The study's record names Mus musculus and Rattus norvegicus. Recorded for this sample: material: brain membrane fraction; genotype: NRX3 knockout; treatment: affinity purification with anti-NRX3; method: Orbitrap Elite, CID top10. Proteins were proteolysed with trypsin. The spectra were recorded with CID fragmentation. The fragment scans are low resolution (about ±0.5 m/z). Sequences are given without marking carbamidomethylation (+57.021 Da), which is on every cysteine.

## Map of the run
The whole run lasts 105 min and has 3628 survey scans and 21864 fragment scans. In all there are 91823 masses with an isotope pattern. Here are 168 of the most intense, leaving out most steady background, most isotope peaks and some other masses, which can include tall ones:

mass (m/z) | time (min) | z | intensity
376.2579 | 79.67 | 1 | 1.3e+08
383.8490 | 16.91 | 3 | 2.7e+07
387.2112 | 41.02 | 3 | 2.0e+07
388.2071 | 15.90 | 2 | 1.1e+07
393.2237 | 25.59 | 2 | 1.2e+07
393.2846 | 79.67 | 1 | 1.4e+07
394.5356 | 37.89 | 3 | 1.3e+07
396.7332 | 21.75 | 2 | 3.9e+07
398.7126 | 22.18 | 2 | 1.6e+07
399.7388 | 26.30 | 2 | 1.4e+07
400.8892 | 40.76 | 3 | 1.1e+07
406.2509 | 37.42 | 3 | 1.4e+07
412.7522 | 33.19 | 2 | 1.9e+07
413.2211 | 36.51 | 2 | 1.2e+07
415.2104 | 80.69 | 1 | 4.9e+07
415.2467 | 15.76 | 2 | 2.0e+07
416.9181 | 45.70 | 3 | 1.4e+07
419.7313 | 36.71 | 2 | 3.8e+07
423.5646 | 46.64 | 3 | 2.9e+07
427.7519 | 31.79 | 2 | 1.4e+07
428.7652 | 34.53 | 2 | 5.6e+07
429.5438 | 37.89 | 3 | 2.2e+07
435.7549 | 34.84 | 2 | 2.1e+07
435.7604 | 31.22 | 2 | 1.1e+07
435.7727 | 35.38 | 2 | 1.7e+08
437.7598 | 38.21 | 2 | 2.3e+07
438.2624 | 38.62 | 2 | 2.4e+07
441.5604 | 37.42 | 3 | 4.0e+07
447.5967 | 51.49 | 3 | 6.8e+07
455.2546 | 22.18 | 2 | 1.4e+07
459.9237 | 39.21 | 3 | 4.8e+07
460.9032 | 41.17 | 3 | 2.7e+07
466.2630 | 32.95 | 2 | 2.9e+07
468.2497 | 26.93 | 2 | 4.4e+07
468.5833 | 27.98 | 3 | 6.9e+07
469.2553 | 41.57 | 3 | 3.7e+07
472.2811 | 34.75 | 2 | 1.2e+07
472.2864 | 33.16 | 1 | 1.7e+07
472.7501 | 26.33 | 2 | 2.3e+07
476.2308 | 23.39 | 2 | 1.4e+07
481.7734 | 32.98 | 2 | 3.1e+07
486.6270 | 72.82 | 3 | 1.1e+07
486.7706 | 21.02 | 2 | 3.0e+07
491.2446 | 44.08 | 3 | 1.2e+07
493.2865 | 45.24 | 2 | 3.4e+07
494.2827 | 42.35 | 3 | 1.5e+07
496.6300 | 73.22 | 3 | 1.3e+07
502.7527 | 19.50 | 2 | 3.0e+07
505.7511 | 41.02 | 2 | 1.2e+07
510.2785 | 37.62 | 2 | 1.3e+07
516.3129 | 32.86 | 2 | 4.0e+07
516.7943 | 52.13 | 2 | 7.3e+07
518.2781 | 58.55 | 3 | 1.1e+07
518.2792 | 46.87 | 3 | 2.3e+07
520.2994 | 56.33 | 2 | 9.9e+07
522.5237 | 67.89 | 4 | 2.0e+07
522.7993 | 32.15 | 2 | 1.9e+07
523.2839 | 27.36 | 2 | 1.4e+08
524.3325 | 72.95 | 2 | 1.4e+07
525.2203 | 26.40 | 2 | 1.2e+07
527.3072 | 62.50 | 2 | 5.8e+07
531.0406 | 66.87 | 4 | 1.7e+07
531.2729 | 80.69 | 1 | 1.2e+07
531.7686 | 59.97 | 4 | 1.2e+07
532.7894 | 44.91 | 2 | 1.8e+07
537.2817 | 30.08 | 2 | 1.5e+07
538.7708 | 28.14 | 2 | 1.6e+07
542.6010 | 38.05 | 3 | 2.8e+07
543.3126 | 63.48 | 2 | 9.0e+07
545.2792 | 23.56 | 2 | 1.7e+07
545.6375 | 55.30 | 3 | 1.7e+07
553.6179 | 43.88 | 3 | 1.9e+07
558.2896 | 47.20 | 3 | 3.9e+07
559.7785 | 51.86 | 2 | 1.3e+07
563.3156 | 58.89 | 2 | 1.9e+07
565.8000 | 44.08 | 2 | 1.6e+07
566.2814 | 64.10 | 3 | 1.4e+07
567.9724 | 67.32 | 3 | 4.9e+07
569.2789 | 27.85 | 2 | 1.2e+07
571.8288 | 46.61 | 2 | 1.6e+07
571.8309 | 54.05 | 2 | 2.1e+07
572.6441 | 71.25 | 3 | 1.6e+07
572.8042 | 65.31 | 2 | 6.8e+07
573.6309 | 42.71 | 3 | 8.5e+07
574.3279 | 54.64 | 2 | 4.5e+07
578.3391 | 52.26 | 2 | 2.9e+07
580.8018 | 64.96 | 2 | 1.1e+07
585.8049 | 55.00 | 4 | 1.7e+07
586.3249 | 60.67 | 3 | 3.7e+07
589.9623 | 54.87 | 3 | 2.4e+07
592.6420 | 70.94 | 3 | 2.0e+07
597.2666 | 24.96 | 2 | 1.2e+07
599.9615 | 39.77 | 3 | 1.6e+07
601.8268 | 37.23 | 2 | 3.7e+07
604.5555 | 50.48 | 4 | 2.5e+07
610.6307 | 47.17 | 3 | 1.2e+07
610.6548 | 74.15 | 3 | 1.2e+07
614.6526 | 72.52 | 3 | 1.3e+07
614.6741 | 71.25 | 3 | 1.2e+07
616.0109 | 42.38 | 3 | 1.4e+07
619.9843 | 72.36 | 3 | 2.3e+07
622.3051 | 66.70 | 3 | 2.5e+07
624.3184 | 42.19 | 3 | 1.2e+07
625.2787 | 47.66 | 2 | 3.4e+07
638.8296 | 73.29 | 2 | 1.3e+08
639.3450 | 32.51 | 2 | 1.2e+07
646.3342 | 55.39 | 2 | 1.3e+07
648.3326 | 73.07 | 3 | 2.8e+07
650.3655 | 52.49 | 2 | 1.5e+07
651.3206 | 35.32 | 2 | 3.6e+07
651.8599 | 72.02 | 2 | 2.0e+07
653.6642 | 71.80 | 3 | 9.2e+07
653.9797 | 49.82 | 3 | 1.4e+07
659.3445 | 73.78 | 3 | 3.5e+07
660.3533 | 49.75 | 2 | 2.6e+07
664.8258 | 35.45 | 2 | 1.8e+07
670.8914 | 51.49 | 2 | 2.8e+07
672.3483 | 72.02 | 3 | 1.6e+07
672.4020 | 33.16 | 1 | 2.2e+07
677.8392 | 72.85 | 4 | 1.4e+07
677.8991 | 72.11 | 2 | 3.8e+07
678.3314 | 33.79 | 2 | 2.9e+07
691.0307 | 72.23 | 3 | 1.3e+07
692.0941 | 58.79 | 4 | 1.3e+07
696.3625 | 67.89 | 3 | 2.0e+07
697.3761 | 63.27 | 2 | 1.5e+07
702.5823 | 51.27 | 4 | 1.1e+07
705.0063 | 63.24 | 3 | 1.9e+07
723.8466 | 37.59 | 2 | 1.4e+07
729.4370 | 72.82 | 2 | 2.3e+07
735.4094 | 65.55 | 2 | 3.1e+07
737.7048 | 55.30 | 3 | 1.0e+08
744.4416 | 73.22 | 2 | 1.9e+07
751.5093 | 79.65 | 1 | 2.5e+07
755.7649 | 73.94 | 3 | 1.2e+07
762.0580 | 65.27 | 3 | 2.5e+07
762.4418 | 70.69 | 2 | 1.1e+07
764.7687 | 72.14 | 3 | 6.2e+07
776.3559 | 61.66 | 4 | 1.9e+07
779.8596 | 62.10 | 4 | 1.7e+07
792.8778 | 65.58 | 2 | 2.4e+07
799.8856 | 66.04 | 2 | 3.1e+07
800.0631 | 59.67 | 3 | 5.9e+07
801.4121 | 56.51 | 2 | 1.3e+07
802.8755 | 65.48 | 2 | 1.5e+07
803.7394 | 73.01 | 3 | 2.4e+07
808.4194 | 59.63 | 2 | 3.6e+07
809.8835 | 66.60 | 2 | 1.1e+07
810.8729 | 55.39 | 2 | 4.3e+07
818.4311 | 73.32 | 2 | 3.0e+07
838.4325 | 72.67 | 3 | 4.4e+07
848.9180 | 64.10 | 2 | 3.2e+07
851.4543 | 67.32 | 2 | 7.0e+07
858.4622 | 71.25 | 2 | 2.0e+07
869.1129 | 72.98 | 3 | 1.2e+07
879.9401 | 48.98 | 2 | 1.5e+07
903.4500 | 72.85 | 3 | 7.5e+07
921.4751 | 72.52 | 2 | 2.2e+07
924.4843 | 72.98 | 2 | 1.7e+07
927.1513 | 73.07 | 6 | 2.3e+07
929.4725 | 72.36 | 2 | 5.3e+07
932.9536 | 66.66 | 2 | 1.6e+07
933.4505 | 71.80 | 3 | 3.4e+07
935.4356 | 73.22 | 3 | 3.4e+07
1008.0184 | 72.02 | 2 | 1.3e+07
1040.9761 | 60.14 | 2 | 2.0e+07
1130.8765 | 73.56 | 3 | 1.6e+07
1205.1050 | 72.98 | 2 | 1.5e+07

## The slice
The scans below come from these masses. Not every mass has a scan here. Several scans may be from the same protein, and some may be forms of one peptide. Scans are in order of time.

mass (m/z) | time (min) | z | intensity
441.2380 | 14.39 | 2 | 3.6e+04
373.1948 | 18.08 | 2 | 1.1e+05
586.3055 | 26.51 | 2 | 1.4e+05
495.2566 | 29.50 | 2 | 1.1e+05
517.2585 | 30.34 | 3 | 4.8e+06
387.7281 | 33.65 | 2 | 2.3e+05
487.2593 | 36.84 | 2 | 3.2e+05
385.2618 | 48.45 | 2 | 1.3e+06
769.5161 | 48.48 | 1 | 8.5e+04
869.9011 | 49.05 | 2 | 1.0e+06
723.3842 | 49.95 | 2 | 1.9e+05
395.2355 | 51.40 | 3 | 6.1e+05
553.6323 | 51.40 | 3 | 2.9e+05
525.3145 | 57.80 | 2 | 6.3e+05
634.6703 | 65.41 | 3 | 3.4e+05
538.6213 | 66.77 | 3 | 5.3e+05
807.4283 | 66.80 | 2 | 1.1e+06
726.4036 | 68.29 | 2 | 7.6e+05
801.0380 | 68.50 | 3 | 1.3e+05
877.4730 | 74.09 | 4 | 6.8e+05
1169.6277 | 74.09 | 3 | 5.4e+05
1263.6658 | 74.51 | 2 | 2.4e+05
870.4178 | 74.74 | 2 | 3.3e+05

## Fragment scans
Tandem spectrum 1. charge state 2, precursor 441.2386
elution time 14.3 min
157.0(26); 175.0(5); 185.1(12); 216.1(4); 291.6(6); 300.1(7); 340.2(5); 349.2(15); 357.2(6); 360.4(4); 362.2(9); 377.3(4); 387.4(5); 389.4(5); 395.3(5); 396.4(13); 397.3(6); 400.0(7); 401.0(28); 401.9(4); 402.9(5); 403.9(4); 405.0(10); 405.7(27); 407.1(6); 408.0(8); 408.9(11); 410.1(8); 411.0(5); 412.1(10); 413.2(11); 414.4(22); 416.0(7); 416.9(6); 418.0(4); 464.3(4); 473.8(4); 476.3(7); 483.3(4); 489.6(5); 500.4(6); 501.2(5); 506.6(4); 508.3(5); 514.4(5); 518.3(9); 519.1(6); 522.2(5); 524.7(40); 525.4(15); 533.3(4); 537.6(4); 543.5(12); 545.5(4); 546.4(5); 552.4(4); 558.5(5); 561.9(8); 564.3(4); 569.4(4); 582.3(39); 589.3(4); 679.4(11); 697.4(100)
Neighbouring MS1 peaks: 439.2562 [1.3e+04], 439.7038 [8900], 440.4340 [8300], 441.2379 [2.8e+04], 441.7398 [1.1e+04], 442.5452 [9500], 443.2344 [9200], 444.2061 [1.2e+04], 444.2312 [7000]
Fragment annotation: 362.2 is y3; 525.4 is y4; 582.3 is y5; 697.4 is y6; 349.2 is y6++; 405.7 is y7++; 185.1 is b2; 300.1 is b3; 357.2 is b4; 564.3 is y5-H2O; 679.4 is y6-H2O; 589.3 is b6-H2O; 157.0 is a2
Peptide: ALDGYSKK
Reliability: almost certain
From: AP-2 complex subunit alpha-1 (Ap2a1, P17426, Mus musculus) (or a close relative)

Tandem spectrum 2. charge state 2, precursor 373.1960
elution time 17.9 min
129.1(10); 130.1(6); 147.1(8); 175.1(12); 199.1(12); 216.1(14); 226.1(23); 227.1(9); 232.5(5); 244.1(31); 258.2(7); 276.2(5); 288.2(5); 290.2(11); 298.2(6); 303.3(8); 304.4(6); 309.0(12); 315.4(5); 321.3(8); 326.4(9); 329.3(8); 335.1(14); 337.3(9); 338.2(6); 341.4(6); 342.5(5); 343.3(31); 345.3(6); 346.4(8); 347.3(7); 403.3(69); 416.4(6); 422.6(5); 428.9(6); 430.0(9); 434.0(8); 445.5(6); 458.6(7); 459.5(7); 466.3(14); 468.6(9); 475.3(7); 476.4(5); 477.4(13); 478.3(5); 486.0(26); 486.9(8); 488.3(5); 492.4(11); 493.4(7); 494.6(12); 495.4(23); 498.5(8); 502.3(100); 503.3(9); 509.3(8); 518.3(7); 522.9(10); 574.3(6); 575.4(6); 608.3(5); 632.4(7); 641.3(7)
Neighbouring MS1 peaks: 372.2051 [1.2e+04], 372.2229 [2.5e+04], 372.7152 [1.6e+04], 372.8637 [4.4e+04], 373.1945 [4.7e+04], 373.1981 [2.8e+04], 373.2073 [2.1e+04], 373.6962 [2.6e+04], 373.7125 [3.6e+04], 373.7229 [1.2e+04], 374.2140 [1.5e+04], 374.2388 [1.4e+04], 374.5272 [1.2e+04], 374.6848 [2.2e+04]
Fragment annotation: none
Peptide: no peptide assigned

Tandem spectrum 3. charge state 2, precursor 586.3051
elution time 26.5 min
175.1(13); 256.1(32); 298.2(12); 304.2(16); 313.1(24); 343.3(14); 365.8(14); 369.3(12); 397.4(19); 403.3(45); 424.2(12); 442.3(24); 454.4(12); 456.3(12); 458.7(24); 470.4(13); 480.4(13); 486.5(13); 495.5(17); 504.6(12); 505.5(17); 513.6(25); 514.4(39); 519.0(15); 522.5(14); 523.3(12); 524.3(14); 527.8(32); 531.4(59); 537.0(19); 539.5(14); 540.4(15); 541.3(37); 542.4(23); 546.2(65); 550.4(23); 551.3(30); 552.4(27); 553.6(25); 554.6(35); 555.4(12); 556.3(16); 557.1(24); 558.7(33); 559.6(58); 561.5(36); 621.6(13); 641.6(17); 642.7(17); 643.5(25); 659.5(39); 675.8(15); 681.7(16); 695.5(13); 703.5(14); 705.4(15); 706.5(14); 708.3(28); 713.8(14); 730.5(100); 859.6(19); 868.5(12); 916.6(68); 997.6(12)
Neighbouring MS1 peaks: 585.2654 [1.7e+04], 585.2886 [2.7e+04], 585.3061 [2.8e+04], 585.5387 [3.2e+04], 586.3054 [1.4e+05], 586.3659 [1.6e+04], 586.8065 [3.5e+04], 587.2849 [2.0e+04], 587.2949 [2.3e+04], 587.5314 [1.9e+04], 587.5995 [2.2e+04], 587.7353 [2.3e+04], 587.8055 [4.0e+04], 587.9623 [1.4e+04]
Fragment annotation: 175.1 is y1; 304.2 is y2; 403.3 is y3; 531.4 is y4; 659.5 is y5; 730.5 is y6; 365.8 is y6++; 859.6 is y7; 916.6 is y8; 256.1 is b2; 313.1 is b3; 442.3 is b4; 868.5 is b8; 997.6 is b9; 424.2 is b4-H2O
Peptide: (fo)-VQGEAQKVER
Reliability: highly likely
From: IQ motif and SEC7 domain-containing protein 1 (Iqsec1, Q8R0S2, Mus musculus) (or a close relative)

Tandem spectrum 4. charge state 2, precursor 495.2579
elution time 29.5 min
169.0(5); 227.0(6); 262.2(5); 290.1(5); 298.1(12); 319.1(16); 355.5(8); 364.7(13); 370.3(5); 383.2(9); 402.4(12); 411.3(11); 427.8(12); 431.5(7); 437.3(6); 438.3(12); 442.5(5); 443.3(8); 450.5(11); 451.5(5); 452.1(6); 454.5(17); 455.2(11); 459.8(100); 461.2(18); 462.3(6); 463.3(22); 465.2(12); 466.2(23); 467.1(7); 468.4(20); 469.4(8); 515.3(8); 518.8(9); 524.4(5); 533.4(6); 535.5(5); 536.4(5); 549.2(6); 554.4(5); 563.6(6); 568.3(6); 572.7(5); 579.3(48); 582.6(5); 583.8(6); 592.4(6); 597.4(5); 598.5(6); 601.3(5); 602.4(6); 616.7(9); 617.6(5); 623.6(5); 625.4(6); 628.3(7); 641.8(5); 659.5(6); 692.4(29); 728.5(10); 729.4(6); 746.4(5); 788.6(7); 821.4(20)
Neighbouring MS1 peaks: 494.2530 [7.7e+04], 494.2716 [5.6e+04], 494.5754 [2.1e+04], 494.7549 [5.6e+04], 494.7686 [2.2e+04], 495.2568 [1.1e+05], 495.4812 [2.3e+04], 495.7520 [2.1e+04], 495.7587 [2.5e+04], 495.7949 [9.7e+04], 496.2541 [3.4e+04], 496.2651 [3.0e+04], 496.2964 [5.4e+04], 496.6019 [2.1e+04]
Fragment annotation: 262.2 is y2; 319.1 is y3; 466.2 is y4; 579.3 is y5; 692.4 is y6; 821.4 is y7; 459.8 is y8++; 169.0 is b2; 298.1 is b3; 411.3 is b4; 524.4 is b5; 728.5 is b7; 402.4 is y7-H2O++; 467.1 is y4 M+1; 729.4 is b7 M+1
Peptide: APEILM(ox)GSR
Reliability: almost certain
From: Serine/threonine-protein kinase NLK (Nlk, O54949, Mus musculus)

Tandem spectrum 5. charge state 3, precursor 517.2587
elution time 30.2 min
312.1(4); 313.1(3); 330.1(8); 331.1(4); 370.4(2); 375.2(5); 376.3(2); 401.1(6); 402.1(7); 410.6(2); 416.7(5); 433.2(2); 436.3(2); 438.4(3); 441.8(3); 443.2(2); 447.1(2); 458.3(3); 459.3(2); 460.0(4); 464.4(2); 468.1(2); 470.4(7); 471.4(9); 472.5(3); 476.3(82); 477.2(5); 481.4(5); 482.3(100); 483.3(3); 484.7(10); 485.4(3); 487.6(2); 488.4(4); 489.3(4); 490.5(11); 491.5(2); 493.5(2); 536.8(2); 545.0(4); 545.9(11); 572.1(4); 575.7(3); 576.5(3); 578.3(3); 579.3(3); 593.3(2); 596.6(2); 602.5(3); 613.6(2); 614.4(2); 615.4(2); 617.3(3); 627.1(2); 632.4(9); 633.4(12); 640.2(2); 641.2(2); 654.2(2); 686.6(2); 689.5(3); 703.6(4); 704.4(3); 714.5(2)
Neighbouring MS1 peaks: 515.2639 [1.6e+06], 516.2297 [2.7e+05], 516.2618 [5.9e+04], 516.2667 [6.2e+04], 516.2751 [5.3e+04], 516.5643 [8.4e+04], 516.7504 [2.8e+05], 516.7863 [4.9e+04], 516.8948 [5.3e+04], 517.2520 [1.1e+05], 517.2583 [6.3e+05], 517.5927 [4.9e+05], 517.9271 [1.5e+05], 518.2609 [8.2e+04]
Fragment annotation: none
Peptide: not identified

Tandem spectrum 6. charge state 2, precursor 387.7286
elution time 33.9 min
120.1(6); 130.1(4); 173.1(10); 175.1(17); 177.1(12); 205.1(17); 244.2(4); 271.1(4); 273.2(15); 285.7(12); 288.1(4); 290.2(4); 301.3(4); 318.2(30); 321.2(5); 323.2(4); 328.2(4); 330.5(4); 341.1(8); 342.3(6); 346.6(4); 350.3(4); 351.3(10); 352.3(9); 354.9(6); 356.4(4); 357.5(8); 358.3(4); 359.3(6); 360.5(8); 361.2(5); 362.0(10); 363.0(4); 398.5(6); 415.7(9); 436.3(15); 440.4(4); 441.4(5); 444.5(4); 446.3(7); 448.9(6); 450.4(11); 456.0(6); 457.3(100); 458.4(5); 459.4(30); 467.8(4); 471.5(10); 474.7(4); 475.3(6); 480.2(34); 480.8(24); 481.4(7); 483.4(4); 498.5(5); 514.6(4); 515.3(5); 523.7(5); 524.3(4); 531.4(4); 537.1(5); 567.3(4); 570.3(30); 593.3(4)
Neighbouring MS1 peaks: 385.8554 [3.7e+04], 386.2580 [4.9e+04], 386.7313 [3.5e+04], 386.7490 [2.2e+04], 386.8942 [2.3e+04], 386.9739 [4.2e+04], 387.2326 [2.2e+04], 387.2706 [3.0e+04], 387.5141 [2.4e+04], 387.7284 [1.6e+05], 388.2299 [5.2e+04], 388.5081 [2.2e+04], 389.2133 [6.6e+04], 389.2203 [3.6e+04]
Fragment annotation: 457.3 is y4; 570.3 is y5; 285.7 is y5++; 205.1 is b2; 318.2 is b3; 130.1 is y1-NH3; 244.2 is y2-NH3; 177.1 is a2; 290.2 is a3; 120.1 is Imm-F; 458.4 is y4 M+1
Peptide: GFIPVNK
Reliability: almost certain
From: Apoptosis-inducing factor 3 (Aifm3, Q3TY86, Mus musculus)

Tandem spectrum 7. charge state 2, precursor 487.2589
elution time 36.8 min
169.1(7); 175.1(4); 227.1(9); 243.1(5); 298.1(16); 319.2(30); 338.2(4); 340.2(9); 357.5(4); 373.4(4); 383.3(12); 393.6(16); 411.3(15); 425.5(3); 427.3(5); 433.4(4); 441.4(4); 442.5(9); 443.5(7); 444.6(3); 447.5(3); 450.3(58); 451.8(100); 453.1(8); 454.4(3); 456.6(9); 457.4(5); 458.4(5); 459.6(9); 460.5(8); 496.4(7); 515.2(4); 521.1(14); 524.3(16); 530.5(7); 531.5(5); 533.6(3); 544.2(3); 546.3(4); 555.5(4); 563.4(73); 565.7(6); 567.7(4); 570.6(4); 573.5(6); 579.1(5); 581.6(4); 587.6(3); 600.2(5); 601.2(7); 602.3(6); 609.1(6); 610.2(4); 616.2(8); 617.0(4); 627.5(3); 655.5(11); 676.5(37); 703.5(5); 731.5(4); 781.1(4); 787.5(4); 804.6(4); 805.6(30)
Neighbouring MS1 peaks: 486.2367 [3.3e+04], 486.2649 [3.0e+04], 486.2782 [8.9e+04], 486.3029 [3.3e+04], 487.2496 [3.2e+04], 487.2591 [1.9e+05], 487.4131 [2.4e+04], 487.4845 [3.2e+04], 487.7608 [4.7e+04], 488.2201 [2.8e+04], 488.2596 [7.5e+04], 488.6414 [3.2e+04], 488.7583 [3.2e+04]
Against scan 4, this peptide measures about 16.00 Da lighter. The peaks in common include scan 4's b3, b4, b5 and y3. Moved by the same mass, divided by the ion's charge: scan 4's y4 to 450.3, y5 to 563.4, y6 to 676.5, y7 to 805.6, y8++ to 451.8.
Fragment annotation: 175.1 is y1; 319.2 is y3; 450.3 is y4; 563.4 is y5; 676.5 is y6; 805.6 is y7; 451.8 is y8++; 298.1 is b3; 411.3 is b4; 524.3 is b5; 655.5 is b6; 546.3 is y5-NH3; 787.5 is y7-H2O; 383.3 is a4; 496.4 is a5
Peptide: APEILMGSR
Reliability: almost certain
From: Serine/threonine-protein kinase NLK (Nlk, O54949, Mus musculus)

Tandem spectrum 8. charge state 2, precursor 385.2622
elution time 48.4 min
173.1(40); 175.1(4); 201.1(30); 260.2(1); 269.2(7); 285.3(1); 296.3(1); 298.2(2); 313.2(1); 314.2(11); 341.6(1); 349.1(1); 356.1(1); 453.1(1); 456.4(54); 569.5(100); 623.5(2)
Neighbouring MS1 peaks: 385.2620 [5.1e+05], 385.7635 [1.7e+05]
Fragment annotation: 260.2 is y2; 456.4 is y4; 569.5 is y5; 201.1 is b2; 314.2 is b3; 623.5 is b6; 173.1 is a2
Peptide: SLIPVIK
Reliability: highly likely

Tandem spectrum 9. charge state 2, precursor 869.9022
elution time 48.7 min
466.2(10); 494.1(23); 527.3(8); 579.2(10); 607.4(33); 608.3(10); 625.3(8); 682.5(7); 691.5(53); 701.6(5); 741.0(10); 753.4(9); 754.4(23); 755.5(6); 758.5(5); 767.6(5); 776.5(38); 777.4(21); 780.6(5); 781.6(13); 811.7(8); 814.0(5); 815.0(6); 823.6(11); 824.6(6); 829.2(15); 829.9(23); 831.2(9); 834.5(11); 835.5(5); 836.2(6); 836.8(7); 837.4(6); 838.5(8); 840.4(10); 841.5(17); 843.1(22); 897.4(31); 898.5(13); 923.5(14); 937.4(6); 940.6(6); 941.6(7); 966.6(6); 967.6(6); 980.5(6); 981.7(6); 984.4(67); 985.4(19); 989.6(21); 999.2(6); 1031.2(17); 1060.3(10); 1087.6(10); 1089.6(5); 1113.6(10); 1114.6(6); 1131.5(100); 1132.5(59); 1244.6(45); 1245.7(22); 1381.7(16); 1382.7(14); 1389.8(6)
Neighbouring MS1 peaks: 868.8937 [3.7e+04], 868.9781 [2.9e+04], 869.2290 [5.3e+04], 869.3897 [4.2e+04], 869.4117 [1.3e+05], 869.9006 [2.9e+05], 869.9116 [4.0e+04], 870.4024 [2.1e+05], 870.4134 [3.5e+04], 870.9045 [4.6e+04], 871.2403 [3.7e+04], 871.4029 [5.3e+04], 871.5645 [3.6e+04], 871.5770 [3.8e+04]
Fragment annotation: 625.3 is y5; 753.4 is y6; 840.4 is y7; 897.4 is y8; 984.4 is y9; 1131.5 is y10; 1244.6 is y11; 1381.7 is y12; 691.5 is y12++; 741.0 is y13++; 776.5 is y14++; 494.1 is b5; 607.4 is b6; 754.4 is b7; 841.5 is b8; 898.5 is b9; 1113.6 is b11; 1389.8 is b13; 466.2 is a5; 579.2 is a6; 608.3 is b6 M+1; 755.5 is b7 M+1; 1132.5 is y10 M+1; 1245.7 is y11 M+1; 1382.7 is y12 M+1
Peptide: ADAVHLFSGSQFESSR picked at isotope +1
Reliability: highly likely
From: Disintegrin and metalloproteinase domain-containing protein 22 (Adam22, Q9R1V6, Mus musculus)

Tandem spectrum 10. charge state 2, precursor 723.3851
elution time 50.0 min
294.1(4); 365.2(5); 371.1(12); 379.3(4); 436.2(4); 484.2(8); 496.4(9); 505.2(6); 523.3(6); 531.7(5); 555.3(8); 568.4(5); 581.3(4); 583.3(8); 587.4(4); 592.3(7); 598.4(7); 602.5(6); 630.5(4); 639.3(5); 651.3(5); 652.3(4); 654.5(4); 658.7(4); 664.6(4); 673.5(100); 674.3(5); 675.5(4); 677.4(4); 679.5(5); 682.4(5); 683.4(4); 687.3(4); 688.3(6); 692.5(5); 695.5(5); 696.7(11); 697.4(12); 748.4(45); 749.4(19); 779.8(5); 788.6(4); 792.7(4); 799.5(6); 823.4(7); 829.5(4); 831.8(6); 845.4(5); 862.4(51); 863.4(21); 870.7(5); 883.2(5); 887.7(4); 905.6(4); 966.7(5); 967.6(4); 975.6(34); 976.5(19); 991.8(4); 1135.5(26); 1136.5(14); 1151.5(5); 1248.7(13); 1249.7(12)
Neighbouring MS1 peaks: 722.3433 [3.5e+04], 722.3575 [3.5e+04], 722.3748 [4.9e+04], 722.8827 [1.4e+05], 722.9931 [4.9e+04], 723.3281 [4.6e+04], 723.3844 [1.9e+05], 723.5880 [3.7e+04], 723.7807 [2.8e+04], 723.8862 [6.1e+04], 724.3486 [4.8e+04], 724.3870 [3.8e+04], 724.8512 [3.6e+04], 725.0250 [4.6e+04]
Fragment annotation: 294.1 is y2; 365.2 is y3; 436.2 is y4; 523.3 is y5; 651.3 is y6; 748.4 is y7; 862.4 is y8; 975.6 is y9; 1135.5 is y10; 568.4 is y10++; 1248.7 is y11; 673.5 is y12++; 583.3 is b5; 697.4 is b6; 1151.5 is b11; 845.4 is y8-NH3; 555.3 is a5; 749.4 is y7 M+1; 863.4 is y8 M+1; 976.5 is y9 M+1; 1136.5 is y10 M+1; 1249.7 is y11 M+1
Peptide: VPLCINPQSAAFK picked at isotope +1
Reliability: almost certain
From: Serine/threonine-protein kinase NLK (Nlk, O54949, Mus musculus)

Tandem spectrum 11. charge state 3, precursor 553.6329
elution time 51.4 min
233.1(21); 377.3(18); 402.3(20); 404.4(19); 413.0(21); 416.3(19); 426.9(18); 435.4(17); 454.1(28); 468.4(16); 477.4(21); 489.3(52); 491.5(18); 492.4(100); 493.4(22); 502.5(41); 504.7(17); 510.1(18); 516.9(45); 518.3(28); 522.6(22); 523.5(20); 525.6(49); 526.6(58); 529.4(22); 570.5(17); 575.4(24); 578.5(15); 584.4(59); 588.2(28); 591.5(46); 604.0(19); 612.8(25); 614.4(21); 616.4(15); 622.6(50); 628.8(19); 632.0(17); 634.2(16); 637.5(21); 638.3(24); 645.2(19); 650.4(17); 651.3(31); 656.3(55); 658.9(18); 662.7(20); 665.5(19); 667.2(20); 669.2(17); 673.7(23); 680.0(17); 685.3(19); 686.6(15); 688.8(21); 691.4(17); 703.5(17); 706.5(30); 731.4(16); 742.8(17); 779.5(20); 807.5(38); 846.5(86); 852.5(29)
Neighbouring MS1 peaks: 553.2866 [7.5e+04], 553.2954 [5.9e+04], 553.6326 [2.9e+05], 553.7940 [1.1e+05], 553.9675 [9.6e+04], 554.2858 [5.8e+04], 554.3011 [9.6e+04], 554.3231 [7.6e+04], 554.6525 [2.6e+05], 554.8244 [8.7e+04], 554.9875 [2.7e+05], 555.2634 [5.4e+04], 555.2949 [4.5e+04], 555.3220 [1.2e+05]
Fragment annotation: 435.4 is y3; 492.4 is y4; 591.5 is y5; 706.5 is y6; 807.5 is y7; 404.4 is y7++; 454.1 is y8++; 502.5 is y9++; 703.5 is y13++; 656.3 is b6; 377.3 is b7++; 852.5 is b8; 426.9 is b8++; 477.4 is b9++; 584.4 is b11++; 493.4 is y4 M+1
Peptide: RPSVDTPVTDVGFLR
Reliability: almost certain
From: Brain-enriched guanylate kinase-associated protein (Begain, Q68EF6, Mus musculus)

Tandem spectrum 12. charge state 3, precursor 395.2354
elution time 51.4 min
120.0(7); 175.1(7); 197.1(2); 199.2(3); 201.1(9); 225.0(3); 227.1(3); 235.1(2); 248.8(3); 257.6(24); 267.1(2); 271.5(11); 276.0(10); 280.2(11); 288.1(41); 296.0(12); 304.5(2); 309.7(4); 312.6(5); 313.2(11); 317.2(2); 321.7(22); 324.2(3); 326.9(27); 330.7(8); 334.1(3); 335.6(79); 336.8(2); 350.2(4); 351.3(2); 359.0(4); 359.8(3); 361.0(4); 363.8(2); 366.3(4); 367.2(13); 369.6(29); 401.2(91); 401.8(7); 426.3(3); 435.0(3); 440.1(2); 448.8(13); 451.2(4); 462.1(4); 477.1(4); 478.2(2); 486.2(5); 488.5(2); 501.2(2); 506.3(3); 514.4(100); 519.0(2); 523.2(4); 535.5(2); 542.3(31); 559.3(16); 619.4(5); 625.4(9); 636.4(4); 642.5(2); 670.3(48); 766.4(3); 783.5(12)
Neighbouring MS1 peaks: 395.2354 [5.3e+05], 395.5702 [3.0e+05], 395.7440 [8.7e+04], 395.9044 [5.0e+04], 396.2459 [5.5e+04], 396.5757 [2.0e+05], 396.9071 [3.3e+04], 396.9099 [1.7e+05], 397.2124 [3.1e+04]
Fragment annotation: none
Peptide: no confident match

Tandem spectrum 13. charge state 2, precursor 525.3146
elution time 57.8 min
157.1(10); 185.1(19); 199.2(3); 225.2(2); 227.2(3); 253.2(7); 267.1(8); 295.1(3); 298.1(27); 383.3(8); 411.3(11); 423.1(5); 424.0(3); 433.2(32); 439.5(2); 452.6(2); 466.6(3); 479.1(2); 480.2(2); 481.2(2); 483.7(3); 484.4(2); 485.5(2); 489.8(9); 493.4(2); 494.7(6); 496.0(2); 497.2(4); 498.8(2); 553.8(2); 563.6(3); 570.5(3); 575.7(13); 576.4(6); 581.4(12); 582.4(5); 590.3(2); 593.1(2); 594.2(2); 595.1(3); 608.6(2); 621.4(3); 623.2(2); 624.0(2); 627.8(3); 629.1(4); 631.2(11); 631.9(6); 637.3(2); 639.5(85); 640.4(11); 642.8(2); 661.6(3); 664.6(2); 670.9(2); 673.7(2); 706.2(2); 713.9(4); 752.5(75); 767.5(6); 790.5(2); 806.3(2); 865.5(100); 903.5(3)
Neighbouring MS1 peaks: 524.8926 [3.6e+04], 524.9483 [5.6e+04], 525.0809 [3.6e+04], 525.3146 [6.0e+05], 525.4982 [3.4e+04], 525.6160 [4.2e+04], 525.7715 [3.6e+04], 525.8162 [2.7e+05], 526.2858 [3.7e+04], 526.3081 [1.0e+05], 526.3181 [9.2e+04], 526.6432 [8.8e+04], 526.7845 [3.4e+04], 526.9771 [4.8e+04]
Fragment annotation: 639.5 is y5; 752.5 is y6; 865.5 is y7; 433.2 is y7++; 489.8 is y8++; 185.1 is b2; 298.1 is b3; 411.3 is b4; 790.5 is b7; 903.5 is b8; 157.1 is a2; 383.3 is a4; 640.4 is y5 M+1
Peptide: ALLLST(fo)YIK
Reliability: more likely than not
Other candidates: ALLLS(fo)TYIK - less likely
The fragments leave the site open.
From: AP-2 complex subunit alpha-1 (Ap2a1, P17426, Mus musculus) (or a close relative)

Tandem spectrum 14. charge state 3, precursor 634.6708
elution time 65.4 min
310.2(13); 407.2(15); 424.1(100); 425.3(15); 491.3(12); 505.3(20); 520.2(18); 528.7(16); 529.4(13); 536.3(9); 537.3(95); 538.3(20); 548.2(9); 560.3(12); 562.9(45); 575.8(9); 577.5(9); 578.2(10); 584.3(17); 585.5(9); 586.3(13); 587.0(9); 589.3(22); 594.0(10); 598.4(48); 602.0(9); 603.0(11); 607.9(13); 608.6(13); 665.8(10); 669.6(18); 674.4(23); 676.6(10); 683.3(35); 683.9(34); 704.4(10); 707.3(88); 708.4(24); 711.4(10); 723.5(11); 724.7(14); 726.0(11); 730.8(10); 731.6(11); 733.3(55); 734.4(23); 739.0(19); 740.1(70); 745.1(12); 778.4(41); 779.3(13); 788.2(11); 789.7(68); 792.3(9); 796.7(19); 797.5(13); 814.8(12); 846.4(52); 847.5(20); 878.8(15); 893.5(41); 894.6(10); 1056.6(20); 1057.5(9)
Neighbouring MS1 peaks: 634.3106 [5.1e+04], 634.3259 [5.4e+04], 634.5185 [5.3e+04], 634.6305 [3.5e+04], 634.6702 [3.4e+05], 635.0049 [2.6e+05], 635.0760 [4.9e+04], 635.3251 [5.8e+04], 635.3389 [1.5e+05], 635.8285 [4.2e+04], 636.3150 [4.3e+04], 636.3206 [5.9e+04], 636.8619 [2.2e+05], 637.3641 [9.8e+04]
Fragment annotation: 310.2 is y2; 424.1 is y3; 537.3 is y4; 707.3 is y6; 778.4 is y7; 893.5 is y8; 528.7 is y9++; 586.3 is b6; 733.3 is b7; 846.4 is b8; 505.3 is b9++; 562.9 is b10++; 598.4 is b11++; 683.3 is b13++; 740.1 is b14++; 407.2 is y3-NH3; 674.4 is b13-H2O++; 425.3 is y3 M+1; 538.3 is y4 M+1; 708.4 is y6 M+1; 734.4 is b7 M+1; 779.3 is y7 M+1; 847.5 is b8 M+1; 894.6 is y8 M+1
Peptide: TGKLDAFIYDAAVLNYK
Reliability: almost certain
From: Glutamate receptor ionotropic, NMDA 2A (Grin2a, P35436, Mus musculus)

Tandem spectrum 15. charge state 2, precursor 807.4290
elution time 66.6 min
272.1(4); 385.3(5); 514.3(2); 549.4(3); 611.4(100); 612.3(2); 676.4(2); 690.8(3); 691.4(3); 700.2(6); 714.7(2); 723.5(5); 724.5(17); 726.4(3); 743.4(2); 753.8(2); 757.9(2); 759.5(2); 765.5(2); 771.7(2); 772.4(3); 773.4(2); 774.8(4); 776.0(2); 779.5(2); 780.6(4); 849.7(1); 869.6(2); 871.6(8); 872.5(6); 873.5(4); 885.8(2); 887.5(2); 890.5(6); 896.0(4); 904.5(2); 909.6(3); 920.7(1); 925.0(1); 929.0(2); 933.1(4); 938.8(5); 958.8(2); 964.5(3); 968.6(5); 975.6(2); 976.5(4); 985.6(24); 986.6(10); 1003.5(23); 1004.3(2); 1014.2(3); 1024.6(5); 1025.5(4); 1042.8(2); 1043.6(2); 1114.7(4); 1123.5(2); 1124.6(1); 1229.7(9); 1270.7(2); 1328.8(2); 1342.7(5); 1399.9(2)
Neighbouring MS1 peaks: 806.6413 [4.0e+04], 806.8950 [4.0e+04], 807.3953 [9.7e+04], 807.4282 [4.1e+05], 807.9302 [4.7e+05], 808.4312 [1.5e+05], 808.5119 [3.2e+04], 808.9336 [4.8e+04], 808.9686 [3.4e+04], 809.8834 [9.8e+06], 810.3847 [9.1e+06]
Fragment annotation: 272.1 is y2; 514.3 is y4; 611.4 is y5; 724.5 is y6; 871.6 is y7; 985.6 is y8; 1114.7 is y9; 1328.8 is y11; 1399.9 is y12; 743.4 is b7; 890.5 is b8; 1003.5 is b9; 1342.7 is b12; 968.6 is y8-NH3; 691.4 is y12-H2O++; 726.4 is b7-NH3; 1229.7 is y10 or b11; 612.3 is y5 M+1; 986.6 is y8 M+1
Peptide: TLAVDENFLPELPR
Reliability: almost certain
From: Leucine-rich repeat-containing protein 7 (Lrrc7, Q80TE7, Mus musculus)

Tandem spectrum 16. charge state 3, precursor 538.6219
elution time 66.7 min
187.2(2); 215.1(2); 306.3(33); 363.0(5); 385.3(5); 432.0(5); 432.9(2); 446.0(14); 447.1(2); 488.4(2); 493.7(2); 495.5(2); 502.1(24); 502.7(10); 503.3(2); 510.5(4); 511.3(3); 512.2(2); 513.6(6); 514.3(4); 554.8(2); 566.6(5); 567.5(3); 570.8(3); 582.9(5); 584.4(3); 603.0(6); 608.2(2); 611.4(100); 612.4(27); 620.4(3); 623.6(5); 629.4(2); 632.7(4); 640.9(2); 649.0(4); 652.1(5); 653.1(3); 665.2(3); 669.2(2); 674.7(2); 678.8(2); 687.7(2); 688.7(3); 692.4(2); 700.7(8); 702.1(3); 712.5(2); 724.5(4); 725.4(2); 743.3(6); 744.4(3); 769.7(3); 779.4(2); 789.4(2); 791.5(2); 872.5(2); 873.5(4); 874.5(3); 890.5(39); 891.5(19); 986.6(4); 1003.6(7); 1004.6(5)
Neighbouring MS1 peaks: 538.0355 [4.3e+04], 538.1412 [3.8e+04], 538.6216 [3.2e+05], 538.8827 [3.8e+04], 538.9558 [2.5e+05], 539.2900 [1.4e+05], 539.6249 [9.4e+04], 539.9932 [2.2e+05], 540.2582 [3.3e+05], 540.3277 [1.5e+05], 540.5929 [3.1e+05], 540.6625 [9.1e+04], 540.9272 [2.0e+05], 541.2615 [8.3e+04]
Same neutral mass as scan 15, in a different charge state and at about the same time. The peaks in common include that scan's b8, b9, y4, y5 and y6.
Fragment annotation: 514.3 is y4; 611.4 is y5; 306.3 is y5++; 724.5 is y6; 215.1 is b2; 629.4 is b6; 890.5 is b8; 446.0 is b8++; 1003.6 is b9; 502.1 is b9++; 187.2 is a2; 612.4 is y5 M+1; 891.5 is b8 M+1; 1004.6 is b9 M+1
Peptide: TLAVDENFLPELPR
Reliability: almost certain
From: Leucine-rich repeat-containing protein 7 (Lrrc7, Q80TE7, Mus musculus)

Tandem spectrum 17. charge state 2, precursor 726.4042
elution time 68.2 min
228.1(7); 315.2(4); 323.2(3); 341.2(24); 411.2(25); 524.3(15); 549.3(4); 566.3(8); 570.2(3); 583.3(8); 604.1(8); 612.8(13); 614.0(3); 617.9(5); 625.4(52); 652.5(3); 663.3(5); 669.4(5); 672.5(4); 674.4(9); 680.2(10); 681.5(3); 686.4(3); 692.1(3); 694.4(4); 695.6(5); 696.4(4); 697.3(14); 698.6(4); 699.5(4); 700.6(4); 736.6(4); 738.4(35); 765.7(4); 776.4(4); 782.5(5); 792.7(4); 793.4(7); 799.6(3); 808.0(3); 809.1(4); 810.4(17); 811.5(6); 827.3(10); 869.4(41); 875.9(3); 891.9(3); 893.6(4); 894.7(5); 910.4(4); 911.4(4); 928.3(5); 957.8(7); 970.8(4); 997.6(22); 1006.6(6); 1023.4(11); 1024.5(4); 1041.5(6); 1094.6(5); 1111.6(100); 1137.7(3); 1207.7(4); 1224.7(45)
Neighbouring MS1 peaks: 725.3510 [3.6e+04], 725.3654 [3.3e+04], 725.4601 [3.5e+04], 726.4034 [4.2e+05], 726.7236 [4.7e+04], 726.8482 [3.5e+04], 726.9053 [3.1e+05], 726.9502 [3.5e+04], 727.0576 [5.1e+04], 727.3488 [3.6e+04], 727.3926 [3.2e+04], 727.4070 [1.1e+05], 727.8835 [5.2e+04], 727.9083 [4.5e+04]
Fragment annotation: none
Peptide: no peptide assigned

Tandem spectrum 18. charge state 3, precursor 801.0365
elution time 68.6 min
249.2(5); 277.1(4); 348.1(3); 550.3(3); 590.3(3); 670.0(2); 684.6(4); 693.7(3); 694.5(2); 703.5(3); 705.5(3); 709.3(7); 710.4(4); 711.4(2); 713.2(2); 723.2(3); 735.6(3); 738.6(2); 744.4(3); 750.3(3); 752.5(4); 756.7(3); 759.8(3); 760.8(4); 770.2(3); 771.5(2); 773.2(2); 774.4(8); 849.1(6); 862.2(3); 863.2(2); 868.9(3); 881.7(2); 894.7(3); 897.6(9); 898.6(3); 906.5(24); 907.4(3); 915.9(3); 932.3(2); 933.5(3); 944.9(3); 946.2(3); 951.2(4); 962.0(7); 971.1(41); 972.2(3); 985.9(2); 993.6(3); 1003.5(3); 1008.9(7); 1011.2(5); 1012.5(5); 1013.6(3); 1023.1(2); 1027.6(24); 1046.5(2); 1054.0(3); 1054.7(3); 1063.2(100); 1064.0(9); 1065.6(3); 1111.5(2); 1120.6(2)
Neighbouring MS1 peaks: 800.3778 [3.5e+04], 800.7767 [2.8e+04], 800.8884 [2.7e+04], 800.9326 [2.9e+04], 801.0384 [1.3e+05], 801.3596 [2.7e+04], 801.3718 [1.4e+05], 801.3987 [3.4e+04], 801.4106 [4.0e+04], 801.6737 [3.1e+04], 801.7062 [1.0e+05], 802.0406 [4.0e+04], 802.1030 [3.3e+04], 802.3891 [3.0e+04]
Fragment annotation: 1120.6 is y10; 906.5 is y16++; 971.1 is y17++; 1027.6 is y18++; 1063.2 is y19++; 277.1 is b2; 348.1 is b3; 590.3 is b5; 897.6 is y16-H2O++; 249.2 is a2
Peptide: YLALES(fo)MCTLASSEFSHEAVK
Reliability: less likely
From: AP-2 complex subunit alpha-1 (Ap2a1, P17426, Mus musculus) (or a close relative), if the peptide is right

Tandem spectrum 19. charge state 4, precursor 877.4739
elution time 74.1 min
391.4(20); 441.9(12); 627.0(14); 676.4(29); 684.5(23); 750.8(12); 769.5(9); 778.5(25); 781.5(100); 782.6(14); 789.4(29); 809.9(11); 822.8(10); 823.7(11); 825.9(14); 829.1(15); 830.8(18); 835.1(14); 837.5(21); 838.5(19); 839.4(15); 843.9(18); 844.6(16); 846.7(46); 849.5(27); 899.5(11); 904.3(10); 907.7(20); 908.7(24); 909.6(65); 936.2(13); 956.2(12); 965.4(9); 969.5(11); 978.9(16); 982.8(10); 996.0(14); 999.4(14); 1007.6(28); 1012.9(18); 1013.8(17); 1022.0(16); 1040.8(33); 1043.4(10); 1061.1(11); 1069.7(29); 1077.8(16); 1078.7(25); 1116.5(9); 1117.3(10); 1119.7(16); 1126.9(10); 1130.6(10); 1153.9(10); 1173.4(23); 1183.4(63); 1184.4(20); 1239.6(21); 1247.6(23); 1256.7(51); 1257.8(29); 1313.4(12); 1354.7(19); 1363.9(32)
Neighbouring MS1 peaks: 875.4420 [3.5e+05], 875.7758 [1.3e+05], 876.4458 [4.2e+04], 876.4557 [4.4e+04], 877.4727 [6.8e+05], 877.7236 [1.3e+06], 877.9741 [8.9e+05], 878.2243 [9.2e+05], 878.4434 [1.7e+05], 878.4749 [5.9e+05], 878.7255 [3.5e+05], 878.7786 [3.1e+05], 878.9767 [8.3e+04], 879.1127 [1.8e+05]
Fragment annotation: 684.5 is y6; 781.5 is y7; 391.4 is y7++; 441.9 is y8++; 908.7 is y15++; 965.4 is y16++; 1022.0 is y17++; 1078.7 is y18++; 769.5 is b9; 846.7 is b17++; 1183.4 is b22++; 1313.4 is b24++; 1363.9 is b25++; 782.6 is y7 M+1
Peptide: VAAQVDGGAQVQQVLNIECLRDFLTPPLLSVR
Reliability: highly likely
From: AP-2 complex subunit alpha-1 (Ap2a1, P17426, Mus musculus)

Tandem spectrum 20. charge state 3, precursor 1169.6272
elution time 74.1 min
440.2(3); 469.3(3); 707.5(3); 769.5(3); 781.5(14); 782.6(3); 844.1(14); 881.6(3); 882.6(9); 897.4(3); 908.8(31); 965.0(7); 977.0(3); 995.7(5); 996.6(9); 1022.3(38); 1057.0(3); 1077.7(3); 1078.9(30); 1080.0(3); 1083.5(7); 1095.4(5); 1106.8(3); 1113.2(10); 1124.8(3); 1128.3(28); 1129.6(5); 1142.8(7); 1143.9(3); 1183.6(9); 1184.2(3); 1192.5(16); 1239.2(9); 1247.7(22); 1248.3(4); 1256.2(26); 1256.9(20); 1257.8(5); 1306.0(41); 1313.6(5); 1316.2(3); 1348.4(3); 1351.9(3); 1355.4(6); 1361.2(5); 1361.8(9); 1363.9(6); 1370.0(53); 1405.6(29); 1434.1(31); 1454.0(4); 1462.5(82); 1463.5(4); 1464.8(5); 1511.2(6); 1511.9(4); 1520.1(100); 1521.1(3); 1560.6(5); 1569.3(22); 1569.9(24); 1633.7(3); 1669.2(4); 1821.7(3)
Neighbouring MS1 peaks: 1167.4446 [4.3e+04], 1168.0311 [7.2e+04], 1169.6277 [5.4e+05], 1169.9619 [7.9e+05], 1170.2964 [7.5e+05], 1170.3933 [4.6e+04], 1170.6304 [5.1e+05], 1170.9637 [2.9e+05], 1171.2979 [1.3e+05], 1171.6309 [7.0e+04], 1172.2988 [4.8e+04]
The same neutral mass as scan 19, at another charge and at about the same time. Recurring here: that scan's b9, b25++, y7, y15++, y16++, y17++ and y18++.
Fragment annotation: 781.5 is y7; 882.6 is y8; 995.7 is y9; 1142.8 is y10; 707.5 is y12++; 844.1 is y14++; 908.8 is y15++; 965.0 is y16++; 1022.3 is y17++; 1078.9 is y18++; 1128.3 is y19++; 1192.5 is y20++; 1256.2 is y21++; 1306.0 is y22++; 1370.0 is y23++; 1405.6 is y24++; 1434.1 is y25++; 1462.5 is y26++; 1520.1 is y27++; 1569.3 is y28++; 1633.7 is y29++; 1113.2 is y30+++; 469.3 is b5; 769.5 is b9; 897.4 is b10; 996.6 is b11; 1351.9 is b14; 1464.8 is b15; 1256.9 is b23++; 1363.9 is b25++; 1560.6 is y28-H2O++; 1183.6 is b22++ or y20-H2O++; 782.6 is y7 M+1; 1143.9 is y10 M+1
Peptide: VAAQVDGGAQVQQVLNIECLRDFLTPPLLSVR
Reliability: almost certain
From: AP-2 complex subunit alpha-1 (Ap2a1, P17426, Mus musculus)

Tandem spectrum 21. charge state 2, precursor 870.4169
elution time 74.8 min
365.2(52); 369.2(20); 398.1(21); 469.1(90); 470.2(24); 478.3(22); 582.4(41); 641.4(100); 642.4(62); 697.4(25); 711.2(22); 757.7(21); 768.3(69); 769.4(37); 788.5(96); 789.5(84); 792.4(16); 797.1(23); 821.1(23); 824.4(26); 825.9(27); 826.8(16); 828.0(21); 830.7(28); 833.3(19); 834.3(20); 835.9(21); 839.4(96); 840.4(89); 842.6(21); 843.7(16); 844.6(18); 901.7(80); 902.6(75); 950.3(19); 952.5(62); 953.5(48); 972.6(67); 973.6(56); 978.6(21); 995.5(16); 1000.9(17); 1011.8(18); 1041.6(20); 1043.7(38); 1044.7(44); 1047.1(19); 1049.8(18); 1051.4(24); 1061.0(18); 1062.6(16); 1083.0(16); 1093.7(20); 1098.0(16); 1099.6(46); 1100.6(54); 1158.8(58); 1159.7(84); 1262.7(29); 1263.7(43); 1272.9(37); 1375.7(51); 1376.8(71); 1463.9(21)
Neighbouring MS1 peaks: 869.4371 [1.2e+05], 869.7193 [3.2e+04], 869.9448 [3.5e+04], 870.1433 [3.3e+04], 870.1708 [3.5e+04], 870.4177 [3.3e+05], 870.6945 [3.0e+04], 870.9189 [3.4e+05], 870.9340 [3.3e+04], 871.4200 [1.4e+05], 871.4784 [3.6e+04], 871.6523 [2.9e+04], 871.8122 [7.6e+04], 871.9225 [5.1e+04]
Fragment annotation: 365.2 is y3; 478.3 is y4; 641.4 is y5; 788.5 is y6; 901.7 is y7; 972.6 is y8; 1043.7 is y9; 1158.8 is y10; 469.1 is b4; 582.4 is b5; 697.4 is b6; 768.3 is b7; 839.4 is b8; 952.5 is b9; 1099.6 is b10; 1262.7 is b11; 1375.7 is b12; 470.2 is b4 M+1; 769.4 is b7 M+1; 953.5 is b9 M+1
Peptide: (fo)-NNDPLDAAIFYLAM(ox)K
Reliability: highly likely
From: DmX-like protein 1 (Dmxl1, Q6PNC0, Mus musculus)

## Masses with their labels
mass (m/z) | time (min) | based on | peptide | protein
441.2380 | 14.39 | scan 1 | ALDGYSKK | Ap2a1 (or a close relative)
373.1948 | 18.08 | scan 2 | not assigned | -
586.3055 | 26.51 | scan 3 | (fo)-VQGEAQKVER | Iqsec1 (or a close relative)
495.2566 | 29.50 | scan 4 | APEILM(ox)GSR | Nlk
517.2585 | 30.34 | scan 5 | not assigned | -
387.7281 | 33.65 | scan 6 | GFIPVNK | Aifm3
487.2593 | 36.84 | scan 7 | APEILMGSR | Nlk
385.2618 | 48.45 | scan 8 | SLIPVIK | -
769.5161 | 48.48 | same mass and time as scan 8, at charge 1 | SLIPVIK | -
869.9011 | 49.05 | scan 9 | ADAVHLFSGSQFESSR picked at isotope +1 | Adam22
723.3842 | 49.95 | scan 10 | VPLCINPQSAAFK picked at isotope +1 | Nlk
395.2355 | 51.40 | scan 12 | not assigned | -
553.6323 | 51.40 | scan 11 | RPSVDTPVTDVGFLR | Begain
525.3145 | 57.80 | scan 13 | ALLLST(fo)YIK (site uncertain) | Ap2a1 (or a close relative)
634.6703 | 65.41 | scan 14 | TGKLDAFIYDAAVLNYK | Grin2a
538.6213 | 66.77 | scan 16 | TLAVDENFLPELPR | Lrrc7
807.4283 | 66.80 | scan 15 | TLAVDENFLPELPR | Lrrc7
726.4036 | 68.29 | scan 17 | not assigned | -
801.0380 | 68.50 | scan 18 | YLALES(fo)MCTLASSEFSHEAVK (only a guess) | Ap2a1 (or a close relative), if the peptide is right
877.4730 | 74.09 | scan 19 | VAAQVDGGAQVQQVLNIECLRDFLTPPLLSVR | Ap2a1
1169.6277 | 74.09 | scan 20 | VAAQVDGGAQVQQVLNIECLRDFLTPPLLSVR | Ap2a1
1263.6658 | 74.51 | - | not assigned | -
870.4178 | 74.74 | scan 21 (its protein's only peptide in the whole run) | (fo)-NNDPLDAAIFYLAM(ox)K | Dmxl1 (rests on one peptide)

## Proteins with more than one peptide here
- Scans 1, 13, 19 and 20: 3 peptides of AP-2 complex subunit alpha-1 (Ap2a1, P17426, Mus musculus). These scans cover residues 49-56, 539-547 and 812-843 of its 977 residues. 2 of the peptides could also come from a close relative. Scan 18 may belong here too.
- Scans 4, 7 and 10: 2 peptides of Serine/threonine-protein kinase NLK (Nlk, O54949, Mus musculus). These scans cover residues 308-316 and 494-506 of its 527 residues.